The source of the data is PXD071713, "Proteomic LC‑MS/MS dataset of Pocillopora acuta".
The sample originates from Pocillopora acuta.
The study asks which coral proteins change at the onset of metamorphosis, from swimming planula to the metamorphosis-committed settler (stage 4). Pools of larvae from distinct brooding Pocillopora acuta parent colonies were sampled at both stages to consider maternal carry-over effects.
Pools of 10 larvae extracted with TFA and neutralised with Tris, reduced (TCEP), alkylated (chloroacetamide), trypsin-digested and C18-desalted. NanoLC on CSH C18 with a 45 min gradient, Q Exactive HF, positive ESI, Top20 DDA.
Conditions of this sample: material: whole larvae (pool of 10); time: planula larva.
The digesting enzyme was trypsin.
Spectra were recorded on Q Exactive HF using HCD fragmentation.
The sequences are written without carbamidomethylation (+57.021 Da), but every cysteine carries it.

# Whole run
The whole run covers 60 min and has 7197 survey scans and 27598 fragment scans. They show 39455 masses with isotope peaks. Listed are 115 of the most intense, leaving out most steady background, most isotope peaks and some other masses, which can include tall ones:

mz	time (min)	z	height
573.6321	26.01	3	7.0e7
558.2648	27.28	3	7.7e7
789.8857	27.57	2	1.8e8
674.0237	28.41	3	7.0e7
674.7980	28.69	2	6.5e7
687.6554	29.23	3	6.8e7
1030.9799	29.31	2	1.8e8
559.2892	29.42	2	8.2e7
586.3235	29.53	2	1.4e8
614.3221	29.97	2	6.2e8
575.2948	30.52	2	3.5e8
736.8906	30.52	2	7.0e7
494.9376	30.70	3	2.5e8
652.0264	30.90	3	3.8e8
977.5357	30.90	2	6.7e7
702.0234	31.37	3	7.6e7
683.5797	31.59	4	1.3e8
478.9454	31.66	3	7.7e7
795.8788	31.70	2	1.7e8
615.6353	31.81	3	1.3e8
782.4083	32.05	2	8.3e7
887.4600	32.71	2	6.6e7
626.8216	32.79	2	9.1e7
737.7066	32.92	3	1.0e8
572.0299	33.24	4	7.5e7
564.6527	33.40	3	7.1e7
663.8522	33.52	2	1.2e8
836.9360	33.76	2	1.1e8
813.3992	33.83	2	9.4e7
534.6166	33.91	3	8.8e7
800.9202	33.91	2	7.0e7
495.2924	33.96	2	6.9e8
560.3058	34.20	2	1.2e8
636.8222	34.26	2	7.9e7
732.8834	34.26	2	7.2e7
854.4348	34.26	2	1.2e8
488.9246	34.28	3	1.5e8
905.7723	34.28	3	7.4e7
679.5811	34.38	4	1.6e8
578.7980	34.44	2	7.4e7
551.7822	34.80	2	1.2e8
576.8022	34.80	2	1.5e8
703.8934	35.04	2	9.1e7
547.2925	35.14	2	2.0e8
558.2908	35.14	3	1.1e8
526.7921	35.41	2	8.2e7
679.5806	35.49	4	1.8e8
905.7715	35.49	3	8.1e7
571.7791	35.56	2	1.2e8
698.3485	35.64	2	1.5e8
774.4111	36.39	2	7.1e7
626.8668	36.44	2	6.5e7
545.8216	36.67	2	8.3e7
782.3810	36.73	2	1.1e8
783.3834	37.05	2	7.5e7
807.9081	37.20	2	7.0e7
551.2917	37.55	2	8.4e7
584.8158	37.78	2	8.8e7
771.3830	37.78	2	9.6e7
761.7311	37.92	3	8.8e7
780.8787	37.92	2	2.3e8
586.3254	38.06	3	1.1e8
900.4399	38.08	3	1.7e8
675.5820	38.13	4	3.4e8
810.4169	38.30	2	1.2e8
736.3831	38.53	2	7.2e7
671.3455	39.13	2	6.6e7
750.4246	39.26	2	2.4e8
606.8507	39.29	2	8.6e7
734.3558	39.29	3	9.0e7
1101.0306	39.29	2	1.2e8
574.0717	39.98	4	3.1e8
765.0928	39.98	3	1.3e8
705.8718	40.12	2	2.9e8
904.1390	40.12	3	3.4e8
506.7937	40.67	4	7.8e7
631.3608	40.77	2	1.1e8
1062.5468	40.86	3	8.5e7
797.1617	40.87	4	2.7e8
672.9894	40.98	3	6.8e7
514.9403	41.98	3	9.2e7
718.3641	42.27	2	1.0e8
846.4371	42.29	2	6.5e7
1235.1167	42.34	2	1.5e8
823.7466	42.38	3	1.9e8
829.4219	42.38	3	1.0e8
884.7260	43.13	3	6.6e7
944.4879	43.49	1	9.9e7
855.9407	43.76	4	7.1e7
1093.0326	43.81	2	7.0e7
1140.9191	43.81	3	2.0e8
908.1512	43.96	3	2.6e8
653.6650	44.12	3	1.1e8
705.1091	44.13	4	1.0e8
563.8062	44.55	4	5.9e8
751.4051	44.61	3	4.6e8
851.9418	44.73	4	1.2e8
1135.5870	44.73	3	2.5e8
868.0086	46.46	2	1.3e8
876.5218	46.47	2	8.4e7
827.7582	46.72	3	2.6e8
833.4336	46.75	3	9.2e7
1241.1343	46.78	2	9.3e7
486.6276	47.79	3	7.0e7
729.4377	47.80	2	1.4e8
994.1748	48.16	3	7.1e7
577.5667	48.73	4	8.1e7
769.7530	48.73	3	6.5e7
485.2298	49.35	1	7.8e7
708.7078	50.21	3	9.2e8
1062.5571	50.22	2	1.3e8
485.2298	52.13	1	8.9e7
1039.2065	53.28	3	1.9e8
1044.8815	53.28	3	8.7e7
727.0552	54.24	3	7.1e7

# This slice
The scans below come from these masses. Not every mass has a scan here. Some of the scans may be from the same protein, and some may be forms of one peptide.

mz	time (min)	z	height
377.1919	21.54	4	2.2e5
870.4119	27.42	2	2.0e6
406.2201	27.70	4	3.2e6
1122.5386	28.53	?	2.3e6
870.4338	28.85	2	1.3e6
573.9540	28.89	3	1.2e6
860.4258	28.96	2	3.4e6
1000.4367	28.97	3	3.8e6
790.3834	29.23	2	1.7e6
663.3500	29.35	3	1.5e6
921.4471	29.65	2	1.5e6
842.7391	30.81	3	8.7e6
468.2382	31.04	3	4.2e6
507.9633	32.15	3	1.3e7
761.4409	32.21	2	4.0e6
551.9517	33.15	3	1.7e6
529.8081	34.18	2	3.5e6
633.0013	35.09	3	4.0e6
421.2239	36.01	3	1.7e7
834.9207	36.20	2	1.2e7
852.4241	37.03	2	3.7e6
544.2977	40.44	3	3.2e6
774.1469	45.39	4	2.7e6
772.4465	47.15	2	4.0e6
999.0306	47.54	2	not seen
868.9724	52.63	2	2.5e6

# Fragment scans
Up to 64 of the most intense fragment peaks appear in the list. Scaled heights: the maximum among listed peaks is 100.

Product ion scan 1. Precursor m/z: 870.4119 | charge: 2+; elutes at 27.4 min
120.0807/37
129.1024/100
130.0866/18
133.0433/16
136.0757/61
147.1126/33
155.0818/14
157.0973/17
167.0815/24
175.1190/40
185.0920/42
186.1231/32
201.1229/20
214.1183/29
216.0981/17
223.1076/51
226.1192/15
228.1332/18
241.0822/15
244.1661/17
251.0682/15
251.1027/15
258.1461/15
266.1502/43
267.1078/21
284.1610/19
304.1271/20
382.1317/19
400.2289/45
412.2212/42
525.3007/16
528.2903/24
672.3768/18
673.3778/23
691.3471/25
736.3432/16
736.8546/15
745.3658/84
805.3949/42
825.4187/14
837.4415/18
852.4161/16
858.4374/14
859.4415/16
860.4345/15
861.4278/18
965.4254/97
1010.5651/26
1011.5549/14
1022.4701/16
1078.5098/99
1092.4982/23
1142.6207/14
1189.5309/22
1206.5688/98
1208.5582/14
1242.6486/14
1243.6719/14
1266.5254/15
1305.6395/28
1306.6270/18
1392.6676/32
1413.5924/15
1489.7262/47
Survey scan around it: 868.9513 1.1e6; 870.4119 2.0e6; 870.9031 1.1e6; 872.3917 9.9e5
Rank 1: SYPSVQLCNYQGPAR
Confidence: 0.99
Assignments: 1078.5098 = y9; 1206.5688 = y10; 965.4254 = y8; 745.3658 = y13(2+); 136.0757 = Y immonium; 223.1076 = a2; 1489.7262 = y13; 400.2289 = y4; 266.1502 = internal PSV-H2O; 412.2212 = internal PSVQ; 185.0920 = internal PS; 805.3949 = y7; 175.1190 = y1; 1392.6676 = y12; 1305.6395 = y11; 691.3471 = y6; 167.0815 = internal PS-H2O; 528.2903 = y5; 284.1610 = internal PSV; 228.1332 = internal VQ; 157.0973 = internal PS-CO; 525.3007 = internal PSVQL; 133.0433 = C(cam) immonium; 226.1192 = internal GPA; 251.1027 = b2; 736.8546 = y13-NH3(2+); 155.0818 = internal GP

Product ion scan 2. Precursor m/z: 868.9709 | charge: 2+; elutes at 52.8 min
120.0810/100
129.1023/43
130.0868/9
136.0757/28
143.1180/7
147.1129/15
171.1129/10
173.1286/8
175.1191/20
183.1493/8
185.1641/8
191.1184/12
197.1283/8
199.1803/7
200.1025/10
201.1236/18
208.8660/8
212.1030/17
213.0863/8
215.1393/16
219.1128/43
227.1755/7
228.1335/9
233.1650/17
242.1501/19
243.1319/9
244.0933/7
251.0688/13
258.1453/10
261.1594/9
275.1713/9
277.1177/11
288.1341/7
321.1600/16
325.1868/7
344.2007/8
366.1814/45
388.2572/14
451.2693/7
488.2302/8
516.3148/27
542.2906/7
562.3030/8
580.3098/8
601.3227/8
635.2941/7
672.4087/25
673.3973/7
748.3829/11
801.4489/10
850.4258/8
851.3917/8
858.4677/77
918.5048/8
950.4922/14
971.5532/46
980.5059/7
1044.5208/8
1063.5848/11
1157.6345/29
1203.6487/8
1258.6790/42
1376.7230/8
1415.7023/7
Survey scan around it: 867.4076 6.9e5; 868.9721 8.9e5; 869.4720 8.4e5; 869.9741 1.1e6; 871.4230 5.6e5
Rank 1: FAFITWIGEGVGALQK
Confidence: 0.99
Assignments: 120.0810 = F immonium; 858.4677 = y9; 971.5532 = y10; 366.1814 = b3; 219.1128 = b2; 129.1023 = y1-H2O; 1258.6790 = y12; 1157.6345 = y11; 516.3148 = y5; 672.4087 = y7; 242.1501 = internal LQ; 233.1650 = internal FI-CO; 215.1393 = internal IT; 147.1129 = y1; 388.2572 = y3; 191.1184 = a2; 748.3829 = b6-H2O; 801.4489 = y8; 171.1129 = internal IG; 258.1453 = y2-NH3; 130.0868 = y1-NH3; 261.1594 = internal FI; 275.1713 = y2; 228.1335 = internal VGA; 197.1283 = internal IT-H2O; 562.3030 = b5-H2O; 580.3098 = b5; 288.1341 = internal TW; 143.1180 = internal IG-CO; 244.0933 = internal GEG

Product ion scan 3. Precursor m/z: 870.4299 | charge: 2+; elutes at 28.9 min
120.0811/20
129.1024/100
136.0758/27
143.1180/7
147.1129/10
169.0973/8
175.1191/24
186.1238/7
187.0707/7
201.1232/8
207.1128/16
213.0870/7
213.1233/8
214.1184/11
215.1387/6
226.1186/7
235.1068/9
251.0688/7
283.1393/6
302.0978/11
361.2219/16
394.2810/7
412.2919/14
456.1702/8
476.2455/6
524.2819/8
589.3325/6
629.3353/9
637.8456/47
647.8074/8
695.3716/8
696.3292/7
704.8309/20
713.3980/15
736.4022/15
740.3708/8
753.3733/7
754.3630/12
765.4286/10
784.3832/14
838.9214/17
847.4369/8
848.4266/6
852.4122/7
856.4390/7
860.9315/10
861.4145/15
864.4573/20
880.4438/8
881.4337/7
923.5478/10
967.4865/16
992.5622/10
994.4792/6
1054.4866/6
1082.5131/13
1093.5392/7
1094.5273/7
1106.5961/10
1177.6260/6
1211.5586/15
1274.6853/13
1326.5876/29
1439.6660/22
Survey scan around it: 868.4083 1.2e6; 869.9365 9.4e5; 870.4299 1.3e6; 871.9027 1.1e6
Rank 1: GLKLDEDSDAAVFTTR as its M+2 isotope
Confidence: 0.90
Assignments: 1326.5876 = y12; 175.1191 = y1; 1439.6660 = y13; 120.0811 = F immonium; 967.4865 = y9; 1211.5586 = y11; 412.2919 = b4; 784.3832 = y14(2+); 1082.5131 = y10; 754.3630 = b7-NH3; 860.9315 = parent-NH3(2+); 765.4286 = y7; 524.2819 = y4; 143.1180 = a2; 753.3733 = b7-H2O; 394.2810 = b4-H2O

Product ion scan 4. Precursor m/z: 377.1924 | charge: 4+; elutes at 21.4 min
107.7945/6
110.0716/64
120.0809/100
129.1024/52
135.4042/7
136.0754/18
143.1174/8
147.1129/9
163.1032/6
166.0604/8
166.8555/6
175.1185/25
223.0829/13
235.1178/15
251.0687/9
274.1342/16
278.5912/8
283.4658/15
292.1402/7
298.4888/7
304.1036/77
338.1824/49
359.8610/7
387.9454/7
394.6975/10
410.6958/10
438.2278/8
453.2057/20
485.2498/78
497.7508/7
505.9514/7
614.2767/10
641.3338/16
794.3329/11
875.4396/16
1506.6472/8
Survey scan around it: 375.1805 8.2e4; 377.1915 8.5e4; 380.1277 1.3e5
Rank 1: KFSMHPHGVFYR
Confidence: 0.90
Assignments: 120.0809 = F immonium; 485.2498 = y3; 110.0716 = H immonium; 338.1824 = y2; 175.1185 = y1; 453.2057 = b8-NH3(2+); 136.0754 = Y immonium; 641.3338 = y5; 875.4396 = y7; 235.1178 = internal HP; 614.2767 = b5-NH3; 438.2278 = y7(2+); 292.1402 = internal PHG

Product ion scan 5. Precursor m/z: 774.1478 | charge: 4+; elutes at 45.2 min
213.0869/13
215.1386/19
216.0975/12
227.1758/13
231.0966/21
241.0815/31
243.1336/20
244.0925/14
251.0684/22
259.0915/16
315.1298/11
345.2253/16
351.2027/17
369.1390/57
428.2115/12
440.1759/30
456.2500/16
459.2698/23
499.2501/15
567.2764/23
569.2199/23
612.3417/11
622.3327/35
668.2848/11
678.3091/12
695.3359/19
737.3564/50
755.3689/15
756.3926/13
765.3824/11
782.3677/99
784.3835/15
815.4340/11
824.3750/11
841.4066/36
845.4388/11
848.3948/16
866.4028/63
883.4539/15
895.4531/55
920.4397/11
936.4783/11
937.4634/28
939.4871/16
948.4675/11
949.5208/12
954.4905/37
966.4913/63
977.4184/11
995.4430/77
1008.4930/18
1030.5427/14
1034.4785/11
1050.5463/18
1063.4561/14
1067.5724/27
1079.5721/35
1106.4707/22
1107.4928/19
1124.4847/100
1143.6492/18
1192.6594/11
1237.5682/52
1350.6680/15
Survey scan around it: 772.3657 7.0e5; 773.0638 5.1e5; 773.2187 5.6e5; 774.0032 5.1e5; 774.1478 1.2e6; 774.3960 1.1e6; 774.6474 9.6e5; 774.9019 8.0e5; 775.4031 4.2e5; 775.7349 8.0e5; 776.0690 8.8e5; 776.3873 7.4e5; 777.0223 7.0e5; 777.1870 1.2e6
Rank 1: EEQAEVADPKDLDKVSFLLAISQTDFGK
Confidence: 0.90
Assignments: 782.3677 = y7; 966.4913 = y9; 369.1390 = b3-H2O; 895.4531 = y8; 1079.5721 = y10; 241.0815 = b2-H2O; 440.1759 = b4-H2O; 567.2764 = y5; 569.2199 = b5-H2O; 231.0966 = a2; 695.3359 = y6; 351.2027 = y3; 259.0915 = b2; 678.3091 = y6-NH3; 428.2115 = internal QAEV; 1192.6594 = y11; 668.2848 = b6-H2O

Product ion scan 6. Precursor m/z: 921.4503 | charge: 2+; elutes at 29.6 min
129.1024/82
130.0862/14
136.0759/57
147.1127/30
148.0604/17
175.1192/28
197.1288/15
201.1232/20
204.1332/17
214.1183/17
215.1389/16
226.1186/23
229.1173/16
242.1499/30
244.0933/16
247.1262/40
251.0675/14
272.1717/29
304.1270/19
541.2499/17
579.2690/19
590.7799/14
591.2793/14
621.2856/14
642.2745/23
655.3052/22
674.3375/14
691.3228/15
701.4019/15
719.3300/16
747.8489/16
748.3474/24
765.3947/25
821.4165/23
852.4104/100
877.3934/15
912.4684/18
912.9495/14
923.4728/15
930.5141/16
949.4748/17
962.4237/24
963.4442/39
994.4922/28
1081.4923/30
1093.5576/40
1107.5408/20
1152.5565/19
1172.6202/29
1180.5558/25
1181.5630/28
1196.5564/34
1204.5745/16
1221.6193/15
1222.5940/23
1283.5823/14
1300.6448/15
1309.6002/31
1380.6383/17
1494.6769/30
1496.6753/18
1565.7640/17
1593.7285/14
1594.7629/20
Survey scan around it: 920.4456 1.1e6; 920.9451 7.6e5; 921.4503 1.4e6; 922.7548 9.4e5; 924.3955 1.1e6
Rank 1: LQDTYQIQPSSFTEGK
Confidence: 0.90
Assignments: 852.4104 = y8; 129.1024 = y1-H2O; 136.0759 = Y immonium; 1093.5576 = y10; 963.4442 = y9-NH3; 242.1499 = b2; 147.1127 = y1; 204.1332 = y2; 1204.5745 = y11-NH3; 1221.6193 = y11; 130.0862 = y1-NH3; 621.2856 = b5; 912.9495 = parent-NH3(2+)

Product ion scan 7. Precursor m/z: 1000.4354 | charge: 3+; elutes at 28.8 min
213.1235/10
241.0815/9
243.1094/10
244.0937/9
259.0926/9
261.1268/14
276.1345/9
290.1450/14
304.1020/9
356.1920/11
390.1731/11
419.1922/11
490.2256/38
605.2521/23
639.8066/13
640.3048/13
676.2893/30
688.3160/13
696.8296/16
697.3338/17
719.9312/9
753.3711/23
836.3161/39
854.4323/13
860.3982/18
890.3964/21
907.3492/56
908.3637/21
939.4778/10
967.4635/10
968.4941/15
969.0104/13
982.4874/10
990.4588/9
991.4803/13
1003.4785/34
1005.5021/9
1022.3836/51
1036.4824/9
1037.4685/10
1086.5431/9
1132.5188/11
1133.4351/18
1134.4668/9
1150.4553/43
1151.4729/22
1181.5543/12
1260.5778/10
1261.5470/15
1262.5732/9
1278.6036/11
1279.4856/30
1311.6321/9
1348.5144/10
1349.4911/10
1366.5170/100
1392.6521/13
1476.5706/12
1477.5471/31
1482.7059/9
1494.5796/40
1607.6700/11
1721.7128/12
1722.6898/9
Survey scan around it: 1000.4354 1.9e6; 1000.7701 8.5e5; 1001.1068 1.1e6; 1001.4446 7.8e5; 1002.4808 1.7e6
Rank 1: LM[+15.9949]EEKNELFQNLQSEQDACADAEDR
Confidence: 0.99
Assignments: 1366.5170 = y12; 907.3492 = y8; 1022.3836 = y9; 1150.4553 = y10; 1494.5796 = y13; 836.3161 = y7; 490.2256 = y4; 1003.4785 = b8; 1477.5471 = y13-NH3; 676.2893 = y6; 1279.4856 = y11; 605.2521 = y5; 753.3711 = b12(2+); 890.3964 = b7; 1133.4351 = y10-NH3; 697.3338 = b11(2+) 13C; 696.8296 = b11(2+); 261.1268 = b2; 290.1450 = y2; 1392.6521 = b11; 688.3160 = b11-NH3(2+); 640.3048 = b10(2+) 13C; 639.8066 = b10(2+); 1721.7128 = y15; 1476.5706 = y13-H2O; 419.1922 = y3; 1607.6700 = y14; 390.1731 = b3; 1278.6036 = b10; 356.1920 = internal QNL; 1132.5188 = b9-H2O; 1349.4911 = y12-NH3; 939.4778 = b8-CH4SO; 243.1094 = internal QN; 1348.5144 = y12-H2O; 1260.5778 = b10-H2O; 276.1345 = internal FQ; 1086.5431 = b9-CH4SO; 241.0815 = internal EE-H2O; 259.0926 = internal EE; 244.0937 = internal NE

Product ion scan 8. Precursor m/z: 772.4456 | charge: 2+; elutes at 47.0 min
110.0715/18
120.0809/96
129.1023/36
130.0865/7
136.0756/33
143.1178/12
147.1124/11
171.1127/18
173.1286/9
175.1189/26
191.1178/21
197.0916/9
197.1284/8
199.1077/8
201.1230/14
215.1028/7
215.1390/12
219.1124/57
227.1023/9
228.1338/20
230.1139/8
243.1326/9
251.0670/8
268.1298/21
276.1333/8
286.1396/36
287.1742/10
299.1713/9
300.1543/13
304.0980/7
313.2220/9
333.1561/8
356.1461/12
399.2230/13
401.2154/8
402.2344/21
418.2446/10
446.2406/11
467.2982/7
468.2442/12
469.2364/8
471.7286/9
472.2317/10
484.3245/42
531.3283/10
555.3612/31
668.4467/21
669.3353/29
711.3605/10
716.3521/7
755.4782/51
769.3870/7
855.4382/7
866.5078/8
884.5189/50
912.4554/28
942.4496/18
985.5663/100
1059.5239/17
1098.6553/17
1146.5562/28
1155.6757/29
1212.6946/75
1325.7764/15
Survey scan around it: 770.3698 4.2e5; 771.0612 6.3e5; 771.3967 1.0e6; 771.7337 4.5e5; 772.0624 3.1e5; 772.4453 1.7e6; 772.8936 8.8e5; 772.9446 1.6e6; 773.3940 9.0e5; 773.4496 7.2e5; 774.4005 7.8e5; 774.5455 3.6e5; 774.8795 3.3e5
Rank 1: FALGGLTESLAPVLR
Confidence: 0.99
Assignments: 985.5663 = y9; 120.0809 = F immonium; 1212.6946 = y12; 219.1124 = b2; 755.4782 = y7; 884.5189 = y8; 484.3245 = y4; 555.3612 = y5; 1155.6757 = y11; 175.1189 = y1; 668.4467 = y6; 191.1178 = a2; 228.1338 = internal LGG; 1098.6553 = y10; 1325.7764 = y13; 201.1230 = internal SL; 215.1390 = internal LT; 446.2406 = b5; 418.2446 = a5; 299.1713 = internal ALGG; 173.1286 = internal SL-CO; 197.1284 = internal PV; 866.5078 = y8-H2O; 467.2982 = y4-NH3
Looks chimeric with: VAEIPEELLEVFPEEGQPGTK, charge 3, m/z 771.06; its peaks: 147.1124 = y1; 171.1127 = b2; 300.1543 = b3; 402.2344 = y4; 716.3521 = y7; 942.4496 = y9

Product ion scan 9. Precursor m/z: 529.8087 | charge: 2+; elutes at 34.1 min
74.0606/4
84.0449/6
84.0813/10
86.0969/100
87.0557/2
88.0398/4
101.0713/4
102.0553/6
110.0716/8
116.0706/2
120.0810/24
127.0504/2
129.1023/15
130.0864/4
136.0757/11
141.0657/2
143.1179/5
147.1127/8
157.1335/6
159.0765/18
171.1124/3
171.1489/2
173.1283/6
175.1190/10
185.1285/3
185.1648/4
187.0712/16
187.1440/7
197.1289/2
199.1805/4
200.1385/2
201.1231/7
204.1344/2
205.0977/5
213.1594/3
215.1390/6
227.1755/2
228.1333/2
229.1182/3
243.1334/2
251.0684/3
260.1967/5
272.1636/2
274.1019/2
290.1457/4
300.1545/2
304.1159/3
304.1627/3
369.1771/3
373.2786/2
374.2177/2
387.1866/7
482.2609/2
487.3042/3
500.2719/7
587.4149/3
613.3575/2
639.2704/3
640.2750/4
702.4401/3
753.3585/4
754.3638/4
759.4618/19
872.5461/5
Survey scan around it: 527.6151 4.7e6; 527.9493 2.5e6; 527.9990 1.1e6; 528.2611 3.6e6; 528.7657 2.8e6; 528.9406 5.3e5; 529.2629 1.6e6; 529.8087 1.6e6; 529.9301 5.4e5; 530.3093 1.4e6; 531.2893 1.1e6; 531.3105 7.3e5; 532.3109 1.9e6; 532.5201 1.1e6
Rank 1: DALGDTLIIK
Confidence: 0.99
Assignments: 86.0969 = L/I immonium; 759.4618 = y7; 159.0765 = a2; 187.0712 = b2; 129.1023 = y1-H2O; 84.0813 = K-NH3 immonium; 147.1127 = y1; 387.1866 = internal LGDT; 187.1440 = internal TL-CO; 215.1390 = internal TL; 157.1335 = internal AL-CO; 872.5461 = y8; 260.1967 = y2; 143.1179 = internal LG-CO; 130.0864 = y1-NH3; 199.1805 = internal LI-CO; 74.0606 = T immonium; 88.0398 = a1; 171.1124 = internal LG; 702.4401 = y6; 587.4149 = y5; 185.1285 = internal AL; 227.1755 = internal LI; 373.2786 = y3; 197.1289 = internal TL-H2O; 272.1636 = a3; 300.1545 = b3; 274.1019 = internal GDT

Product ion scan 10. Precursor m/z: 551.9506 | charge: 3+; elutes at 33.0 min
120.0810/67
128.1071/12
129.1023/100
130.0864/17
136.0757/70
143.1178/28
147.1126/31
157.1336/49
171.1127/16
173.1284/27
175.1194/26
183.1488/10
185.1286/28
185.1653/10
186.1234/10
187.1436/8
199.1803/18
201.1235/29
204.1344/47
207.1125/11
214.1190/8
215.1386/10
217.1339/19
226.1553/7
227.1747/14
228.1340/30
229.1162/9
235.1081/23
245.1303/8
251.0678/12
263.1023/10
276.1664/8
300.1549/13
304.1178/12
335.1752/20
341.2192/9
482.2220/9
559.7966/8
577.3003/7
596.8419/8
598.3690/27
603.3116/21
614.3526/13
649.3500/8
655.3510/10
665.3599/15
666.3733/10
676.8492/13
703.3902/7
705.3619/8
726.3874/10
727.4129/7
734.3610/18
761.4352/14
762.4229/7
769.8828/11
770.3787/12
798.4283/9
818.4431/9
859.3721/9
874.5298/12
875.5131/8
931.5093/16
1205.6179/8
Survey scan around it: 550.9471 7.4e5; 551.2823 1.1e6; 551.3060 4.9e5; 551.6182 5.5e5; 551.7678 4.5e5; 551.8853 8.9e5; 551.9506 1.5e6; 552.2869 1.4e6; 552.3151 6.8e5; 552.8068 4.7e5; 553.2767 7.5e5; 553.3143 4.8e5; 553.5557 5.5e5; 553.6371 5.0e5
Rank 1: LADFSGDKLQEIMGK as its M+2 isotope
Confidence: 0.99
Assignments: 129.1023 = y1-H2O; 120.0810 = F immonium; 157.1336 = a2; 204.1344 = y2; 147.1126 = y1; 185.1286 = b2; 603.3116 = y11(2+); 335.1752 = y3; 734.3610 = y13(2+); 130.0864 = y1-NH3; 676.8492 = y12(2+); 300.1549 = b3; 770.3787 = y14(2+) 13C; 769.8828 = y14(2+); 186.1234 = y2-H2O; 818.4431 = y7; 559.7966 = y10(2+); 705.3619 = y6; 1205.6179 = y11; 577.3003 = y5

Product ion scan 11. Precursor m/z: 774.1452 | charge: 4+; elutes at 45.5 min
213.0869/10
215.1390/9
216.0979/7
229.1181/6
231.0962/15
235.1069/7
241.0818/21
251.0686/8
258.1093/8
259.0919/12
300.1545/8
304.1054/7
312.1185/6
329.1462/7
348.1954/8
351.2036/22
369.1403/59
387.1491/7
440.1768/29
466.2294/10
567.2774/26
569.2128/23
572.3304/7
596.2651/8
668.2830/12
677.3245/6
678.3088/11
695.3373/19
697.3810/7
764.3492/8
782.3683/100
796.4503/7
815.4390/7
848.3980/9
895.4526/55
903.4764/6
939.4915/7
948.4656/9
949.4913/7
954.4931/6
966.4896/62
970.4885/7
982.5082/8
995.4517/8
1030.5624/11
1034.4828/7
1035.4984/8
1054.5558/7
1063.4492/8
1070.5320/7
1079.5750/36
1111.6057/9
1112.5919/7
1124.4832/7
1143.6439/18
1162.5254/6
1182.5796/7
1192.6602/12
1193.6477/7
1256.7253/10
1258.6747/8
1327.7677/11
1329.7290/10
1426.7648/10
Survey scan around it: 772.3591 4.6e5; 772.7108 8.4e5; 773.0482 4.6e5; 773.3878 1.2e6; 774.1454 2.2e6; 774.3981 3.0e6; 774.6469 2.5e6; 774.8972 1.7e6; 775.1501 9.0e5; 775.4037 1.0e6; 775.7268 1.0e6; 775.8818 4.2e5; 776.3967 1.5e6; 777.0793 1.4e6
Same precursor as scan 5 and at about the same time. Shared peaks include scan 5's y3, y5, y6, y7, y8, y9, y10 and y11.
Rank 1: EEQAEVADPKDLDKVSFLLAISQTDFGK
Confidence: 0.90
Assignments: 782.3683 = y7; 966.4896 = y9; 369.1403 = b3-H2O; 895.4526 = y8; 1079.5750 = y10; 440.1768 = b4-H2O; 567.2774 = y5; 351.2036 = y3; 241.0818 = b2-H2O; 695.3373 = y6; 231.0962 = a2; 668.2830 = b6-H2O; 259.0919 = b2; 1192.6602 = y11; 678.3088 = y6-NH3; 466.2294 = y4; 213.0869 = internal DP; 1426.7648 = y13; 1111.6057 = y20(2+); 300.1545 = internal AEV; 258.1093 = internal EQ; 235.1069 = internal SF; 216.0979 = internal SQ; 329.1462 = internal EQA; 387.1491 = b3; 677.3245 = y6-H2O; 229.1181 = internal EV

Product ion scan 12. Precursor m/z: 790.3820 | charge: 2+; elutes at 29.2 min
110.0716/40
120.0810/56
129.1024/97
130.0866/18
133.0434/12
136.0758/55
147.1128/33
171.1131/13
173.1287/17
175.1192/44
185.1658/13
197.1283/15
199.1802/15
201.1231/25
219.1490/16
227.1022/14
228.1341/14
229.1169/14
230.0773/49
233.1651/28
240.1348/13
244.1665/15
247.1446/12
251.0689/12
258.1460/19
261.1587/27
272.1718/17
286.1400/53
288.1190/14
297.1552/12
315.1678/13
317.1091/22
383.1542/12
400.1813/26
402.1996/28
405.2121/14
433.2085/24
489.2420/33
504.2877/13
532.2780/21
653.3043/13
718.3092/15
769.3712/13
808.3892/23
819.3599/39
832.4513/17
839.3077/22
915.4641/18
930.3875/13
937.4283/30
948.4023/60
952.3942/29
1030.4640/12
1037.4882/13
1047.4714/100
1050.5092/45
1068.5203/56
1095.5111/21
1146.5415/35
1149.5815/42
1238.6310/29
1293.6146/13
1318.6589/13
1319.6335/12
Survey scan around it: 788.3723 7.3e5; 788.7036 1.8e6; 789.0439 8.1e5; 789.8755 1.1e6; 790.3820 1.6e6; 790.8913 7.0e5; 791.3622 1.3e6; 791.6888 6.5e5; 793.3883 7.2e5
Rank 1: GDIFVVETNDGQER as its M+1 isotope
Confidence: 0.90
Assignments: 1047.4714 = y9; 948.4023 = y8; 120.0810 = F immonium; 286.1400 = b3; 175.1192 = y1; 819.3599 = y7; 1146.5415 = y10; 489.2420 = y4; 433.2085 = b4; 532.2780 = b5; 258.1460 = a3; 718.3092 = y6; 405.2121 = a4; 1293.6146 = y11; 930.3875 = y8-H2O

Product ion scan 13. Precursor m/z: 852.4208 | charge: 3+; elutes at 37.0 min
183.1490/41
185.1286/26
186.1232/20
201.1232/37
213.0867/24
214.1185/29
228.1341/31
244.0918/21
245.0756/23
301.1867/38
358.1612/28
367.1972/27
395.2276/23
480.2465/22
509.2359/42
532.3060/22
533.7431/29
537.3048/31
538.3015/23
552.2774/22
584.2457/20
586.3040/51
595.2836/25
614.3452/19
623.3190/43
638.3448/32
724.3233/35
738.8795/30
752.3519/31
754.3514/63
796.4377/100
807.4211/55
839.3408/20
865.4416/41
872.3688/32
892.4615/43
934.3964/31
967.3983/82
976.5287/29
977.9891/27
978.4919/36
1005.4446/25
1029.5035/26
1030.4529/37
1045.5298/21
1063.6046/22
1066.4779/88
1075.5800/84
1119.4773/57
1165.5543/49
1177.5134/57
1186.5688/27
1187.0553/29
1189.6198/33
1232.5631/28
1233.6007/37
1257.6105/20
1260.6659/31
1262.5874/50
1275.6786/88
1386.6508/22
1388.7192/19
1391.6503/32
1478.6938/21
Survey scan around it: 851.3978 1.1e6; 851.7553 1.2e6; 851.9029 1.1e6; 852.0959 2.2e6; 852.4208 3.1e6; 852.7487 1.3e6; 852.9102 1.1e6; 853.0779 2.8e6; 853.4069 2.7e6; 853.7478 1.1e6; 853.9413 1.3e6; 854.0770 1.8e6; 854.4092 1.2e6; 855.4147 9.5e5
Rank 1: HEGGTLEDQVVQANPILEAYGNAK as its M+2 isotope
Confidence: 0.98
Assignments: 1066.4779 = b10; 1075.5800 = y10; 967.3983 = b9; 586.3040 = y11-H2O(2+); 1165.5543 = b11; 892.4615 = b17-H2O(2+); 623.3190 = y6; 865.4416 = y8; 201.1232 = y2-NH3; 724.3233 = b7; 1189.6198 = y11; 752.3519 = y7; 1260.6659 = y12; 533.7431 = b10(2+); 358.1612 = internal LED; 595.2836 = b6; 538.3015 = y10(2+); 552.2774 = y5; 1478.6938 = b14; 244.0918 = internal EGG; 839.3408 = b8; 1388.7192 = y13

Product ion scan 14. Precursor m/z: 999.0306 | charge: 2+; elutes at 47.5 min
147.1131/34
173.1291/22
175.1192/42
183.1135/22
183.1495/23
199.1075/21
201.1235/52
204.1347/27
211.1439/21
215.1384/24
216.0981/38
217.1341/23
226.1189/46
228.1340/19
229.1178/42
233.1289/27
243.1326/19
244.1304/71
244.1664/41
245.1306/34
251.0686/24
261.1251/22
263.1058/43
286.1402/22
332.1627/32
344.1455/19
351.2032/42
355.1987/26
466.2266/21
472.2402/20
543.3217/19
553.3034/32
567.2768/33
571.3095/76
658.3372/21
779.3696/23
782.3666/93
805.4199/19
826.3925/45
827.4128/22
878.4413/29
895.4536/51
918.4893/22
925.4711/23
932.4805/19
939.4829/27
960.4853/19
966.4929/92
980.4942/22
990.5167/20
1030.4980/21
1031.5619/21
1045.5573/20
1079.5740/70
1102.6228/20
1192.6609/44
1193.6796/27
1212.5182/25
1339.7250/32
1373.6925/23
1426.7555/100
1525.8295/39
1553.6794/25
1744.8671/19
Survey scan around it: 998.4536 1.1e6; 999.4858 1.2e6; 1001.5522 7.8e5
Against scan 11, the neutral mass is about 1096.51 Da lighter. Shared peaks include scan 11's y4, y5, y7, y8, y9, y10, y11 and y13.
Rank 1: DLDKVSFLLAISQTDFGK
Confidence: 0.99
Assignments: 1426.7555 = y13; 782.3666 = y7; 966.4929 = y9; 571.3095 = b5; 244.1304 = internal DK; 1079.5740 = y10; 201.1235 = a2; 895.4536 = y8; 1192.6609 = y11; 229.1178 = b2; 351.2032 = y3; 1525.8295 = y14; 216.0981 = internal SQ; 147.1131 = y1; 567.2768 = y5; 553.3034 = b5-H2O; 1339.7250 = y12; 204.1347 = y2; 918.4893 = b8; 658.3372 = b6; 466.2266 = y4; 990.5167 = parent-NH3(2+); 472.2402 = b4; 1102.6228 = b10; 344.1455 = b3; 805.4199 = b7

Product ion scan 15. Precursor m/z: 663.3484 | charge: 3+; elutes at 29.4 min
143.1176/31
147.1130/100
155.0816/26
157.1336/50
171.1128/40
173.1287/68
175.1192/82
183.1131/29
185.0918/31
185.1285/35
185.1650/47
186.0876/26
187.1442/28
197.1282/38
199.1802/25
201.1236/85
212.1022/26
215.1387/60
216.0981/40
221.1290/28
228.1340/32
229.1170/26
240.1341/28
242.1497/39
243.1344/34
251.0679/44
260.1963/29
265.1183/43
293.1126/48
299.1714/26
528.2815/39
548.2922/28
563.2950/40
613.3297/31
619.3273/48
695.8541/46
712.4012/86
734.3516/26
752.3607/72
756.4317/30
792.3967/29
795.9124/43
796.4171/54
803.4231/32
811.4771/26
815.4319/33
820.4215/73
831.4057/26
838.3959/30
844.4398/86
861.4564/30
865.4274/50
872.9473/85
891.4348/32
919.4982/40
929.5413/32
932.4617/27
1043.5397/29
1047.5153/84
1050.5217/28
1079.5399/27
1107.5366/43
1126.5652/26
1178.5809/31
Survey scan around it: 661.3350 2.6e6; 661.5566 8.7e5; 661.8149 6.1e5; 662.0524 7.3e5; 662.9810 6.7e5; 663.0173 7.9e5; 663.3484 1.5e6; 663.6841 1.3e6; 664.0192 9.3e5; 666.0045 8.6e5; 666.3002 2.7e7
Rank 1: GALGPSISQKGEEIAQCIK as its M+2 isotope
Confidence: 0.99
Assignments: 147.1130 = y1; 844.4398 = y15(2+); 872.9473 = y16(2+); 1047.5153 = y9; 796.4171 = y14(2+) 13C; 619.3273 = y5; 695.8541 = y12(2+); 795.9124 = y14(2+); 563.2950 = b12(2+); 242.1497 = b3; 861.4564 = y7; 260.1963 = y2; 548.2922 = y4; 299.1714 = b4

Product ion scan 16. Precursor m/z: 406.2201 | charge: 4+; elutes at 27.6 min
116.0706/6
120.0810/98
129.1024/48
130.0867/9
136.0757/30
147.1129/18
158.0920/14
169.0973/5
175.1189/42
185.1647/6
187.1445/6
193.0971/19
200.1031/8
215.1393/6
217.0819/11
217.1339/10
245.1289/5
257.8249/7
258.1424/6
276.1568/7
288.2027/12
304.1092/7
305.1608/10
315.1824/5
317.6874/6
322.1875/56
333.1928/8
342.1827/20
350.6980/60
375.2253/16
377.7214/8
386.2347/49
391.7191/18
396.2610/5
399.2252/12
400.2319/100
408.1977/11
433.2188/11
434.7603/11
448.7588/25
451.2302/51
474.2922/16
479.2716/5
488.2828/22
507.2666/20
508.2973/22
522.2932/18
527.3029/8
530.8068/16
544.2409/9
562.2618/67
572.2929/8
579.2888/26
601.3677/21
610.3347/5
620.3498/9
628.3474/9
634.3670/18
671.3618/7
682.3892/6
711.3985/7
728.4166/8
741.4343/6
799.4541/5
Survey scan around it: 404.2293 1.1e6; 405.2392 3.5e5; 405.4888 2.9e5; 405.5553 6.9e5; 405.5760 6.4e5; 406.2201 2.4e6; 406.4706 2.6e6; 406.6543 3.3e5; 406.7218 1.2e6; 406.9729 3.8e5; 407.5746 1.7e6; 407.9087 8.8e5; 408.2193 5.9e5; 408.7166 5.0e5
Rank 1: KGFPNRVPFQEFR
Confidence: 0.99
Assignments: 400.2319 = b7(2+); 120.0810 = F immonium; 562.2618 = y4-NH3; 350.6980 = b6(2+); 322.1875 = y2; 451.2302 = y3; 175.1189 = y1; 579.2888 = y4; 448.7588 = b8(2+); 342.1827 = b6-NH3(2+); 391.7191 = b7-NH3(2+); 522.2932 = b9(2+); 158.0920 = y1-NH3; 433.2188 = y3-H2O; 217.1339 = internal FP-CO; 305.1608 = y2-NH3; 333.1928 = b3; 711.3985 = internal PNRVPF; 315.1824 = b3-H2O; 799.4541 = b7; 169.0973 = b2-NH3; 245.1289 = internal FP

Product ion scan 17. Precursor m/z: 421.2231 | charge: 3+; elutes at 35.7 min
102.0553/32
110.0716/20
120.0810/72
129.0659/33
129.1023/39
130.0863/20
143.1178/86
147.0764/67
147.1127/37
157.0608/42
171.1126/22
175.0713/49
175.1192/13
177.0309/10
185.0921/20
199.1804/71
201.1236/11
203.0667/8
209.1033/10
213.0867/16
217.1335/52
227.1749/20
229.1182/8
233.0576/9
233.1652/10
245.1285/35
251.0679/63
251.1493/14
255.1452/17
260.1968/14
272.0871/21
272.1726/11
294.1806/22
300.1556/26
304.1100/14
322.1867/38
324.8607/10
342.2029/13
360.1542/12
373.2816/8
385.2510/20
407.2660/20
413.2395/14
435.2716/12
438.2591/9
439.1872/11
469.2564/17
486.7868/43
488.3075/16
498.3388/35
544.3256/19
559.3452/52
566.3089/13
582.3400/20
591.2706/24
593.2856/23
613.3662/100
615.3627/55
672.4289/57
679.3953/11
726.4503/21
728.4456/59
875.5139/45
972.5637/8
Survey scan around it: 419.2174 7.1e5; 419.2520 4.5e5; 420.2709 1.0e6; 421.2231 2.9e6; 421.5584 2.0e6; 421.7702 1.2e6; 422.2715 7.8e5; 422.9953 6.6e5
Rank 1: SSDPFIAHLFK
Confidence: 0.99
Assignments: 120.0810 = F immonium; 147.0764 = a2; 728.4456 = y6; 615.3627 = y5; 175.0713 = b2; 875.5139 = y7; 486.7868 = y8(2+); 157.0608 = b2-H2O; 129.1023 = y1-H2O; 322.1867 = internal IAH; 147.1127 = y1; 294.1806 = y2; 272.0871 = b3-H2O; 130.0863 = y1-NH3; 407.2660 = y3; 110.0716 = H immonium; 544.3256 = y4; 469.2564 = internal FIAH; 566.3089 = internal PFIAH; 435.2716 = internal IAHL; 360.1542 = internal DPF; 679.3953 = internal PFIAHL; 324.8607 = y8(3+); 438.2591 = y7(2+); 972.5637 = y8

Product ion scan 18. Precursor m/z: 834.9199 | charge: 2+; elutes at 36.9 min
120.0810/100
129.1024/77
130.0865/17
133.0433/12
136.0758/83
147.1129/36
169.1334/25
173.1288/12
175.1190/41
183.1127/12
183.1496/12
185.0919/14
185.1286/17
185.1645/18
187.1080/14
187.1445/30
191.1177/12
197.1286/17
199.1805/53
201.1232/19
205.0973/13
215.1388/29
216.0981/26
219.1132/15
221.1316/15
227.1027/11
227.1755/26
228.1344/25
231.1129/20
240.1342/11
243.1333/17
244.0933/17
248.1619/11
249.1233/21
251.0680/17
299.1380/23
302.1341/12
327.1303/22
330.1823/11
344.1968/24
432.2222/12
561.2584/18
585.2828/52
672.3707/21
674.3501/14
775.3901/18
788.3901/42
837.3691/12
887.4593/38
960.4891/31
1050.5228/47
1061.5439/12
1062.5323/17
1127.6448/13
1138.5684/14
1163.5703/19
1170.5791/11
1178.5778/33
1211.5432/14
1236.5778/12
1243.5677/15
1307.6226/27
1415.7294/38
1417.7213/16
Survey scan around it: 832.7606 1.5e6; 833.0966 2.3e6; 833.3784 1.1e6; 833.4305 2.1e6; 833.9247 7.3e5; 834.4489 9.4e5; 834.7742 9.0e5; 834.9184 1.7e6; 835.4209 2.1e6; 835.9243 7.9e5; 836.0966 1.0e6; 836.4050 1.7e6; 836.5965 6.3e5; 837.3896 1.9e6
Rank 1: FTLEQYVNLEQER
Confidence: 0.90
Assignments: 120.0810 = F immonium; 136.0758 = Y immonium; 1050.5228 = y8; 788.3901 = y6; 175.1190 = y1; 887.4593 = y7; 1178.5778 = y9; 1307.6226 = y10; 344.1968 = b3-H2O; 249.1233 = b2; 231.1129 = b2-H2O; 561.2584 = y4; 221.1316 = a2; 674.3501 = y5; 432.2222 = y3

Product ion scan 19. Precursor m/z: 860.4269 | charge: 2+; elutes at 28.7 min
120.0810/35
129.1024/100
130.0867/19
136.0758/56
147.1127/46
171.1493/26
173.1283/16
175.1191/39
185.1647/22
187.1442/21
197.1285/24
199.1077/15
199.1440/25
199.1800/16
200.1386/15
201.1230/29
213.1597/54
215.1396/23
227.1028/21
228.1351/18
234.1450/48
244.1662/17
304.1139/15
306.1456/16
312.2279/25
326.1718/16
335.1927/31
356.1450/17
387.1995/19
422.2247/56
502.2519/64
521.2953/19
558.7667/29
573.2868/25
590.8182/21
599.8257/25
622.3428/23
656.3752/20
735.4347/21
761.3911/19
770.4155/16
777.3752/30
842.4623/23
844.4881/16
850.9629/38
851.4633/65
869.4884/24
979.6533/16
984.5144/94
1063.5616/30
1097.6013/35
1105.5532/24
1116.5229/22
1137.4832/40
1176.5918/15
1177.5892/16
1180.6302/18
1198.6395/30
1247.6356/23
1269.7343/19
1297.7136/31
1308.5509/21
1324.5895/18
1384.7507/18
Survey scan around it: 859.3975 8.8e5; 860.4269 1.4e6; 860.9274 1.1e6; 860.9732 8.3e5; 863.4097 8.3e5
Rank 1: ITEEAANTLGFAPEEK
Confidence: 0.99
Assignments: 129.1024 = y1-H2O; 502.2519 = y4; 147.1127 = y1; 120.0810 = F immonium; 777.3752 = y7; 573.2868 = y5; 197.1285 = b2-H2O; 1105.5532 = y10; 215.1396 = b2; 1247.6356 = y12; 187.1442 = a2; 130.0867 = y1-NH3; 1177.5892 = y11 13C; 326.1718 = b3-H2O; 1176.5918 = y11

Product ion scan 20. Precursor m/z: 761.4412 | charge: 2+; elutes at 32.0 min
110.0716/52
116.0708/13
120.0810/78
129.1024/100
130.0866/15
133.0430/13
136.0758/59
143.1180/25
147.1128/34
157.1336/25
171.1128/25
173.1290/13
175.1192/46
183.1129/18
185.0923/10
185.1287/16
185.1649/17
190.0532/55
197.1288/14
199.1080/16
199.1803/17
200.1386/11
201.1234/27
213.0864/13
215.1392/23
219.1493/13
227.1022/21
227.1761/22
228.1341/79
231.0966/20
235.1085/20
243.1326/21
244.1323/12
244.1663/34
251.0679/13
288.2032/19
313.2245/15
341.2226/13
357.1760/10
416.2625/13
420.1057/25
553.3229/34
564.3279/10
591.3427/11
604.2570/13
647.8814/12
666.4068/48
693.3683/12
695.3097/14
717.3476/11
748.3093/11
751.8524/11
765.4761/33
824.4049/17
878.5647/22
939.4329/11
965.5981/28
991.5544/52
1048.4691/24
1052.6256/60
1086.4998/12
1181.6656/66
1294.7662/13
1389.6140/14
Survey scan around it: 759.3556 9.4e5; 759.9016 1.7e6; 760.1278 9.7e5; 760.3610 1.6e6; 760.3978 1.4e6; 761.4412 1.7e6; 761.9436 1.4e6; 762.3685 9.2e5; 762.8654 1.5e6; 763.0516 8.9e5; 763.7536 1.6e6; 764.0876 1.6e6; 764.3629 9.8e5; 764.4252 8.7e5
Rank 1: AGVIESSLVLHQLR
Confidence: 0.99
Assignments: 228.1341 = b3; 1181.6656 = y10; 1052.6256 = y9; 110.0716 = H immonium; 666.4068 = y5; 175.1192 = y1; 553.3229 = y4; 765.4761 = y6; 965.5981 = y8; 878.5647 = y7; 288.2032 = y2; 313.2245 = a4; 341.2226 = b4; 416.2625 = y3; 1294.7662 = y11; 647.8814 = y11(2+); 200.1386 = a3; 591.3427 = y10(2+)

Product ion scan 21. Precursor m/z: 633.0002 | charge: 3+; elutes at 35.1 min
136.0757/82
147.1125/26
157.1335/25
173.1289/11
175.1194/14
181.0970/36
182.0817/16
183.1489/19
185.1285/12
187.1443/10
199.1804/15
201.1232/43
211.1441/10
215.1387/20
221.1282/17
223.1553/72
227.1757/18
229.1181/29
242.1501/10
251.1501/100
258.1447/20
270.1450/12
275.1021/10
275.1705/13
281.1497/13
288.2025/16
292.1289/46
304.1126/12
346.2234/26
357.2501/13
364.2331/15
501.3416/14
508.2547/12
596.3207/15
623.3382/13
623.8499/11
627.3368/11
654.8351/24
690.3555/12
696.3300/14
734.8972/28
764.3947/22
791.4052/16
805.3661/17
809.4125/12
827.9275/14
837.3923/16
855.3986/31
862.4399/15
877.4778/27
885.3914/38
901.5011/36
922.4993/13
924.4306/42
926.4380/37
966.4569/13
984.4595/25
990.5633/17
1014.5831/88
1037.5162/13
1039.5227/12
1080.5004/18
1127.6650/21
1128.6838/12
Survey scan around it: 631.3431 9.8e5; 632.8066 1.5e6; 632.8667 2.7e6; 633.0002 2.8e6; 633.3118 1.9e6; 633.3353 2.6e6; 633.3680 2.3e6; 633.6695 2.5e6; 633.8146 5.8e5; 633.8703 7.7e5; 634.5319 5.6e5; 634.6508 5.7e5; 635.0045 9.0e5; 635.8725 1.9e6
Rank 1: YQILAPTALAGGFM[+15.9949]DGKK
Confidence: 0.90
Assignments: 136.0757 = Y immonium; 292.1289 = b2; 926.4380 = y9; 855.3986 = y8; 147.1125 = y1; 654.8351 = y13(2+); 791.4052 = y8-CH4SO; 837.3923 = y8-H2O; 862.4399 = y9-CH4SO; 1039.5227 = y10; 270.1450 = internal APT; 690.3555 = y14(2+); 275.1021 = b2-NH3; 242.1501 = internal LAG
Looks chimeric with: HLLGVEDLLQK, charge 2, m/z 632.87; its peaks: 251.1501 = b2; 275.1705 = y2; 364.2331 = b3; 501.3416 = y4; 764.3947 = b7; 877.4778 = b8; 901.5011 = y8; 990.5633 = b9; 1014.5831 = y9; 1127.6650 = y10

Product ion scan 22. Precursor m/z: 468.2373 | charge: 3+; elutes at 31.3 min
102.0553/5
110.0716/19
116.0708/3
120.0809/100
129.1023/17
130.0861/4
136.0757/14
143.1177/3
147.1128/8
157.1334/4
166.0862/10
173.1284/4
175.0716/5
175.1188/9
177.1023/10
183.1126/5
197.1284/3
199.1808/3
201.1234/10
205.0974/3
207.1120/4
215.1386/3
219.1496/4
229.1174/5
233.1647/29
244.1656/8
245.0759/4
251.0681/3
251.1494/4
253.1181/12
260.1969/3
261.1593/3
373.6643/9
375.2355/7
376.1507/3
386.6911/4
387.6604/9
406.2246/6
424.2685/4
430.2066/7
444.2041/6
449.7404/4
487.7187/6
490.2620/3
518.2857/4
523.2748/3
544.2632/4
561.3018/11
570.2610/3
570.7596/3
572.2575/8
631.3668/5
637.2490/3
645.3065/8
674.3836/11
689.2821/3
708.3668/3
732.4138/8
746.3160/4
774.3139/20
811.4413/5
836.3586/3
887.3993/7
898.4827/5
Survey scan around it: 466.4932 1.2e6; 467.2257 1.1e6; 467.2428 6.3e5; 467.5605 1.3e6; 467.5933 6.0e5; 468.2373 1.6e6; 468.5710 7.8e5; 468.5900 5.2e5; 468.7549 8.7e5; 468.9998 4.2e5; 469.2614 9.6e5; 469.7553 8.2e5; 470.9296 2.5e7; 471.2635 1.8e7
Rank 1: LDEFSHLADSIR
Confidence: 0.99
Assignments: 120.0809 = F immonium; 110.0716 = H immonium; 674.3836 = y6; 561.3018 = y5; 201.1234 = a2; 175.1188 = y1; 645.3065 = y11(2+); 375.2355 = y3; 406.2246 = y7(2+); 229.1174 = b2; 102.0553 = E immonium; 811.4413 = y7; 245.0759 = internal DE; 449.7404 = y8(2+); 251.1494 = internal HL; 490.2620 = y4; 523.2748 = y9(2+)

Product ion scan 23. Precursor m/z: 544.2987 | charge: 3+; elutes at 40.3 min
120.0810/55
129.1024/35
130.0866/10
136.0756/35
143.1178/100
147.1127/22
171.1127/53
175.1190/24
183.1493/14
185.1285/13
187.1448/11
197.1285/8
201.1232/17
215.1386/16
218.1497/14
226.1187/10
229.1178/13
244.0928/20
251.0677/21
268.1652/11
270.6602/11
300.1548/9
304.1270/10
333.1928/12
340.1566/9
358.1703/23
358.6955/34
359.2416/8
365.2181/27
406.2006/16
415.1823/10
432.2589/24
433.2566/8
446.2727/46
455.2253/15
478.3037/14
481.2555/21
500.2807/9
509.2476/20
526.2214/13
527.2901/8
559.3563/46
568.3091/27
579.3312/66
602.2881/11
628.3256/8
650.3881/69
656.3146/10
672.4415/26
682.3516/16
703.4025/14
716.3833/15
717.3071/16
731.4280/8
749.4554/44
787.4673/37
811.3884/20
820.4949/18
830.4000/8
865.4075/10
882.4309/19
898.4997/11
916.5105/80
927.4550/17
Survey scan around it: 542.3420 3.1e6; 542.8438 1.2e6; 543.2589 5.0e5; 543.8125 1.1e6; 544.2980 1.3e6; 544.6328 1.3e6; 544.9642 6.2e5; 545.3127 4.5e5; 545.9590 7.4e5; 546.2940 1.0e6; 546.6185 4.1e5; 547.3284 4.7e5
Rank 1: NKDPINEAVATLFAK
Confidence: 0.99
Assignments: 650.3881 = y6; 120.0810 = F immonium; 749.4554 = y7; 129.1024 = y1-H2O; 568.3091 = b5; 365.2181 = y3; 358.1703 = b3; 147.1127 = y1; 811.3884 = b7; 882.4309 = b8; 820.4949 = y8; 201.1232 = y2-NH3; 406.2006 = b7(2+); 682.3516 = b6; 455.2253 = b4; 478.3037 = y4; 218.1497 = y2; 130.0866 = y1-NH3; 226.1187 = b2-NH3; 865.4075 = b8-NH3; 300.1548 = internal EAV

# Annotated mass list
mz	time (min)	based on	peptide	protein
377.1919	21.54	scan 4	KFSMHPHGVFYR	Uncharacterized protein (A0AAU9WIG9)
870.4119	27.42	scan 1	SYPSVQLCNYQGPAR	RHD domain-containing protein (A0A3M6UAT6)
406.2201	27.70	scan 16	KGFPNRVPFQEFR	Myosin motor domain-containing protein (A0A3M6UH47)
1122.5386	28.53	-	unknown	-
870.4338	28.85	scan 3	GLKLDEDSDAAVFTTR as its M+2 isotope	Uncharacterized protein (A0AAU9WIG9)
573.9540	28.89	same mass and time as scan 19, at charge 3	ITEEAANTLGFAPEEK	Myosin motor domain-containing protein (A0A3M6UH47)
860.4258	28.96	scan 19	ITEEAANTLGFAPEEK	Myosin motor domain-containing protein (A0A3M6UH47)
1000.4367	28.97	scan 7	LM[+15.9949]EEKNELFQNLQSEQDACADAEDR	Myosin motor domain-containing protein (A0A3M6UH47)
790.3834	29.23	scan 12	GDIFVVETNDGQER as its M+1 isotope	Myosin motor domain-containing protein (A0A3M6UH47)
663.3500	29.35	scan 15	GALGPSISQKGEEIAQCIK as its M+2 isotope	Retinol dehydrogenase (A0A3M6TR94)
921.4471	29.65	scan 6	LQDTYQIQPSSFTEGK	procollagen-proline 4-dioxygenase (A0A3M6UNQ4)
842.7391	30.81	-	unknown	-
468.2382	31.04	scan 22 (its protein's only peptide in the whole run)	LDEFSHLADSIR	Biogenesis of lysosome-related organelles complex 1 subunit 4 (A0A3M6U0S1) (rests on one peptide)
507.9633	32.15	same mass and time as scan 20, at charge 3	AGVIESSLVLHQLR	Myosin motor domain-containing protein (A0A3M6UH47)
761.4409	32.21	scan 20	AGVIESSLVLHQLR	Myosin motor domain-containing protein (A0A3M6UH47)
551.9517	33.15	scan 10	LADFSGDKLQEIMGK as its M+2 isotope	Retinol dehydrogenase (A0A3M6TR94)
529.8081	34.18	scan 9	DALGDTLIIK	Retinol dehydrogenase (A0A3M6TR94)
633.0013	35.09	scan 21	YQILAPTALAGGFM[+15.9949]DGKK	Myosin motor domain-containing protein (A0A3M6UH47)
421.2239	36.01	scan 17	SSDPFIAHLFK	Myosin motor domain-containing protein (A0A3M6UH47)
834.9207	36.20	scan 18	FTLEQYVNLEQER	procollagen-proline 4-dioxygenase (A0A3M6UNQ4)
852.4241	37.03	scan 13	HEGGTLEDQVVQANPILEAYGNAK as its M+2 isotope	Myosin motor domain-containing protein (A0A3M6UH47)
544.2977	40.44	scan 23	NKDPINEAVATLFAK	Myosin motor domain-containing protein (A0A3M6UH47)
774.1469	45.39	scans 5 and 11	EEQAEVADPKDLDKVSFLLAISQTDFGK	Myosin motor domain-containing protein (A0A3M6UH47)
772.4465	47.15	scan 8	FALGGLTESLAPVLR	Retinol dehydrogenase (A0A3M6TR94)
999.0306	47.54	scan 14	DLDKVSFLLAISQTDFGK	Myosin motor domain-containing protein (A0A3M6UH47)
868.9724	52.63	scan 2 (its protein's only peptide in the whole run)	FAFITWIGEGVGALQK	Coactosin-like protein (A0A3M6V211) (rests on one peptide)

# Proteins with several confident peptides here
- Scans 3 and 4: 2 peptides of Uncharacterized protein (PMEA_00005962, A0AAU9WIG9, Pocillopora meandrina). These scans cover residues 53-68 and 126-137 of its 1084 residues.
- Scans 5, 7, 11, 12, 13, 14, 16, 17, 19, 20, 21 and 23: 11 peptides of Myosin motor domain-containing protein (pdam_00004233, A0A3M6UH47, Pocillopora damicornis). These scans cover residues 50-63, 203-226, 324-339, 363-390, 591-616, 668-681, 694-706, 709-726 and 866-890 of its 1980 residues.
- Scans 6 and 18: 2 peptides of procollagen-proline 4-dioxygenase (pdam_00017791, A0A3M6UNQ4, Pocillopora damicornis). These scans cover residues 47-59 and 144-159 of its 549 residues.
- Scans 8, 9, 10 and 15: 4 peptides of Retinol dehydrogenase (pdam_00011271, A0A3M6TR94, Pocillopora damicornis). These scans cover residues 53-62, 162-176, 223-241 and 268-282 of its 289 residues.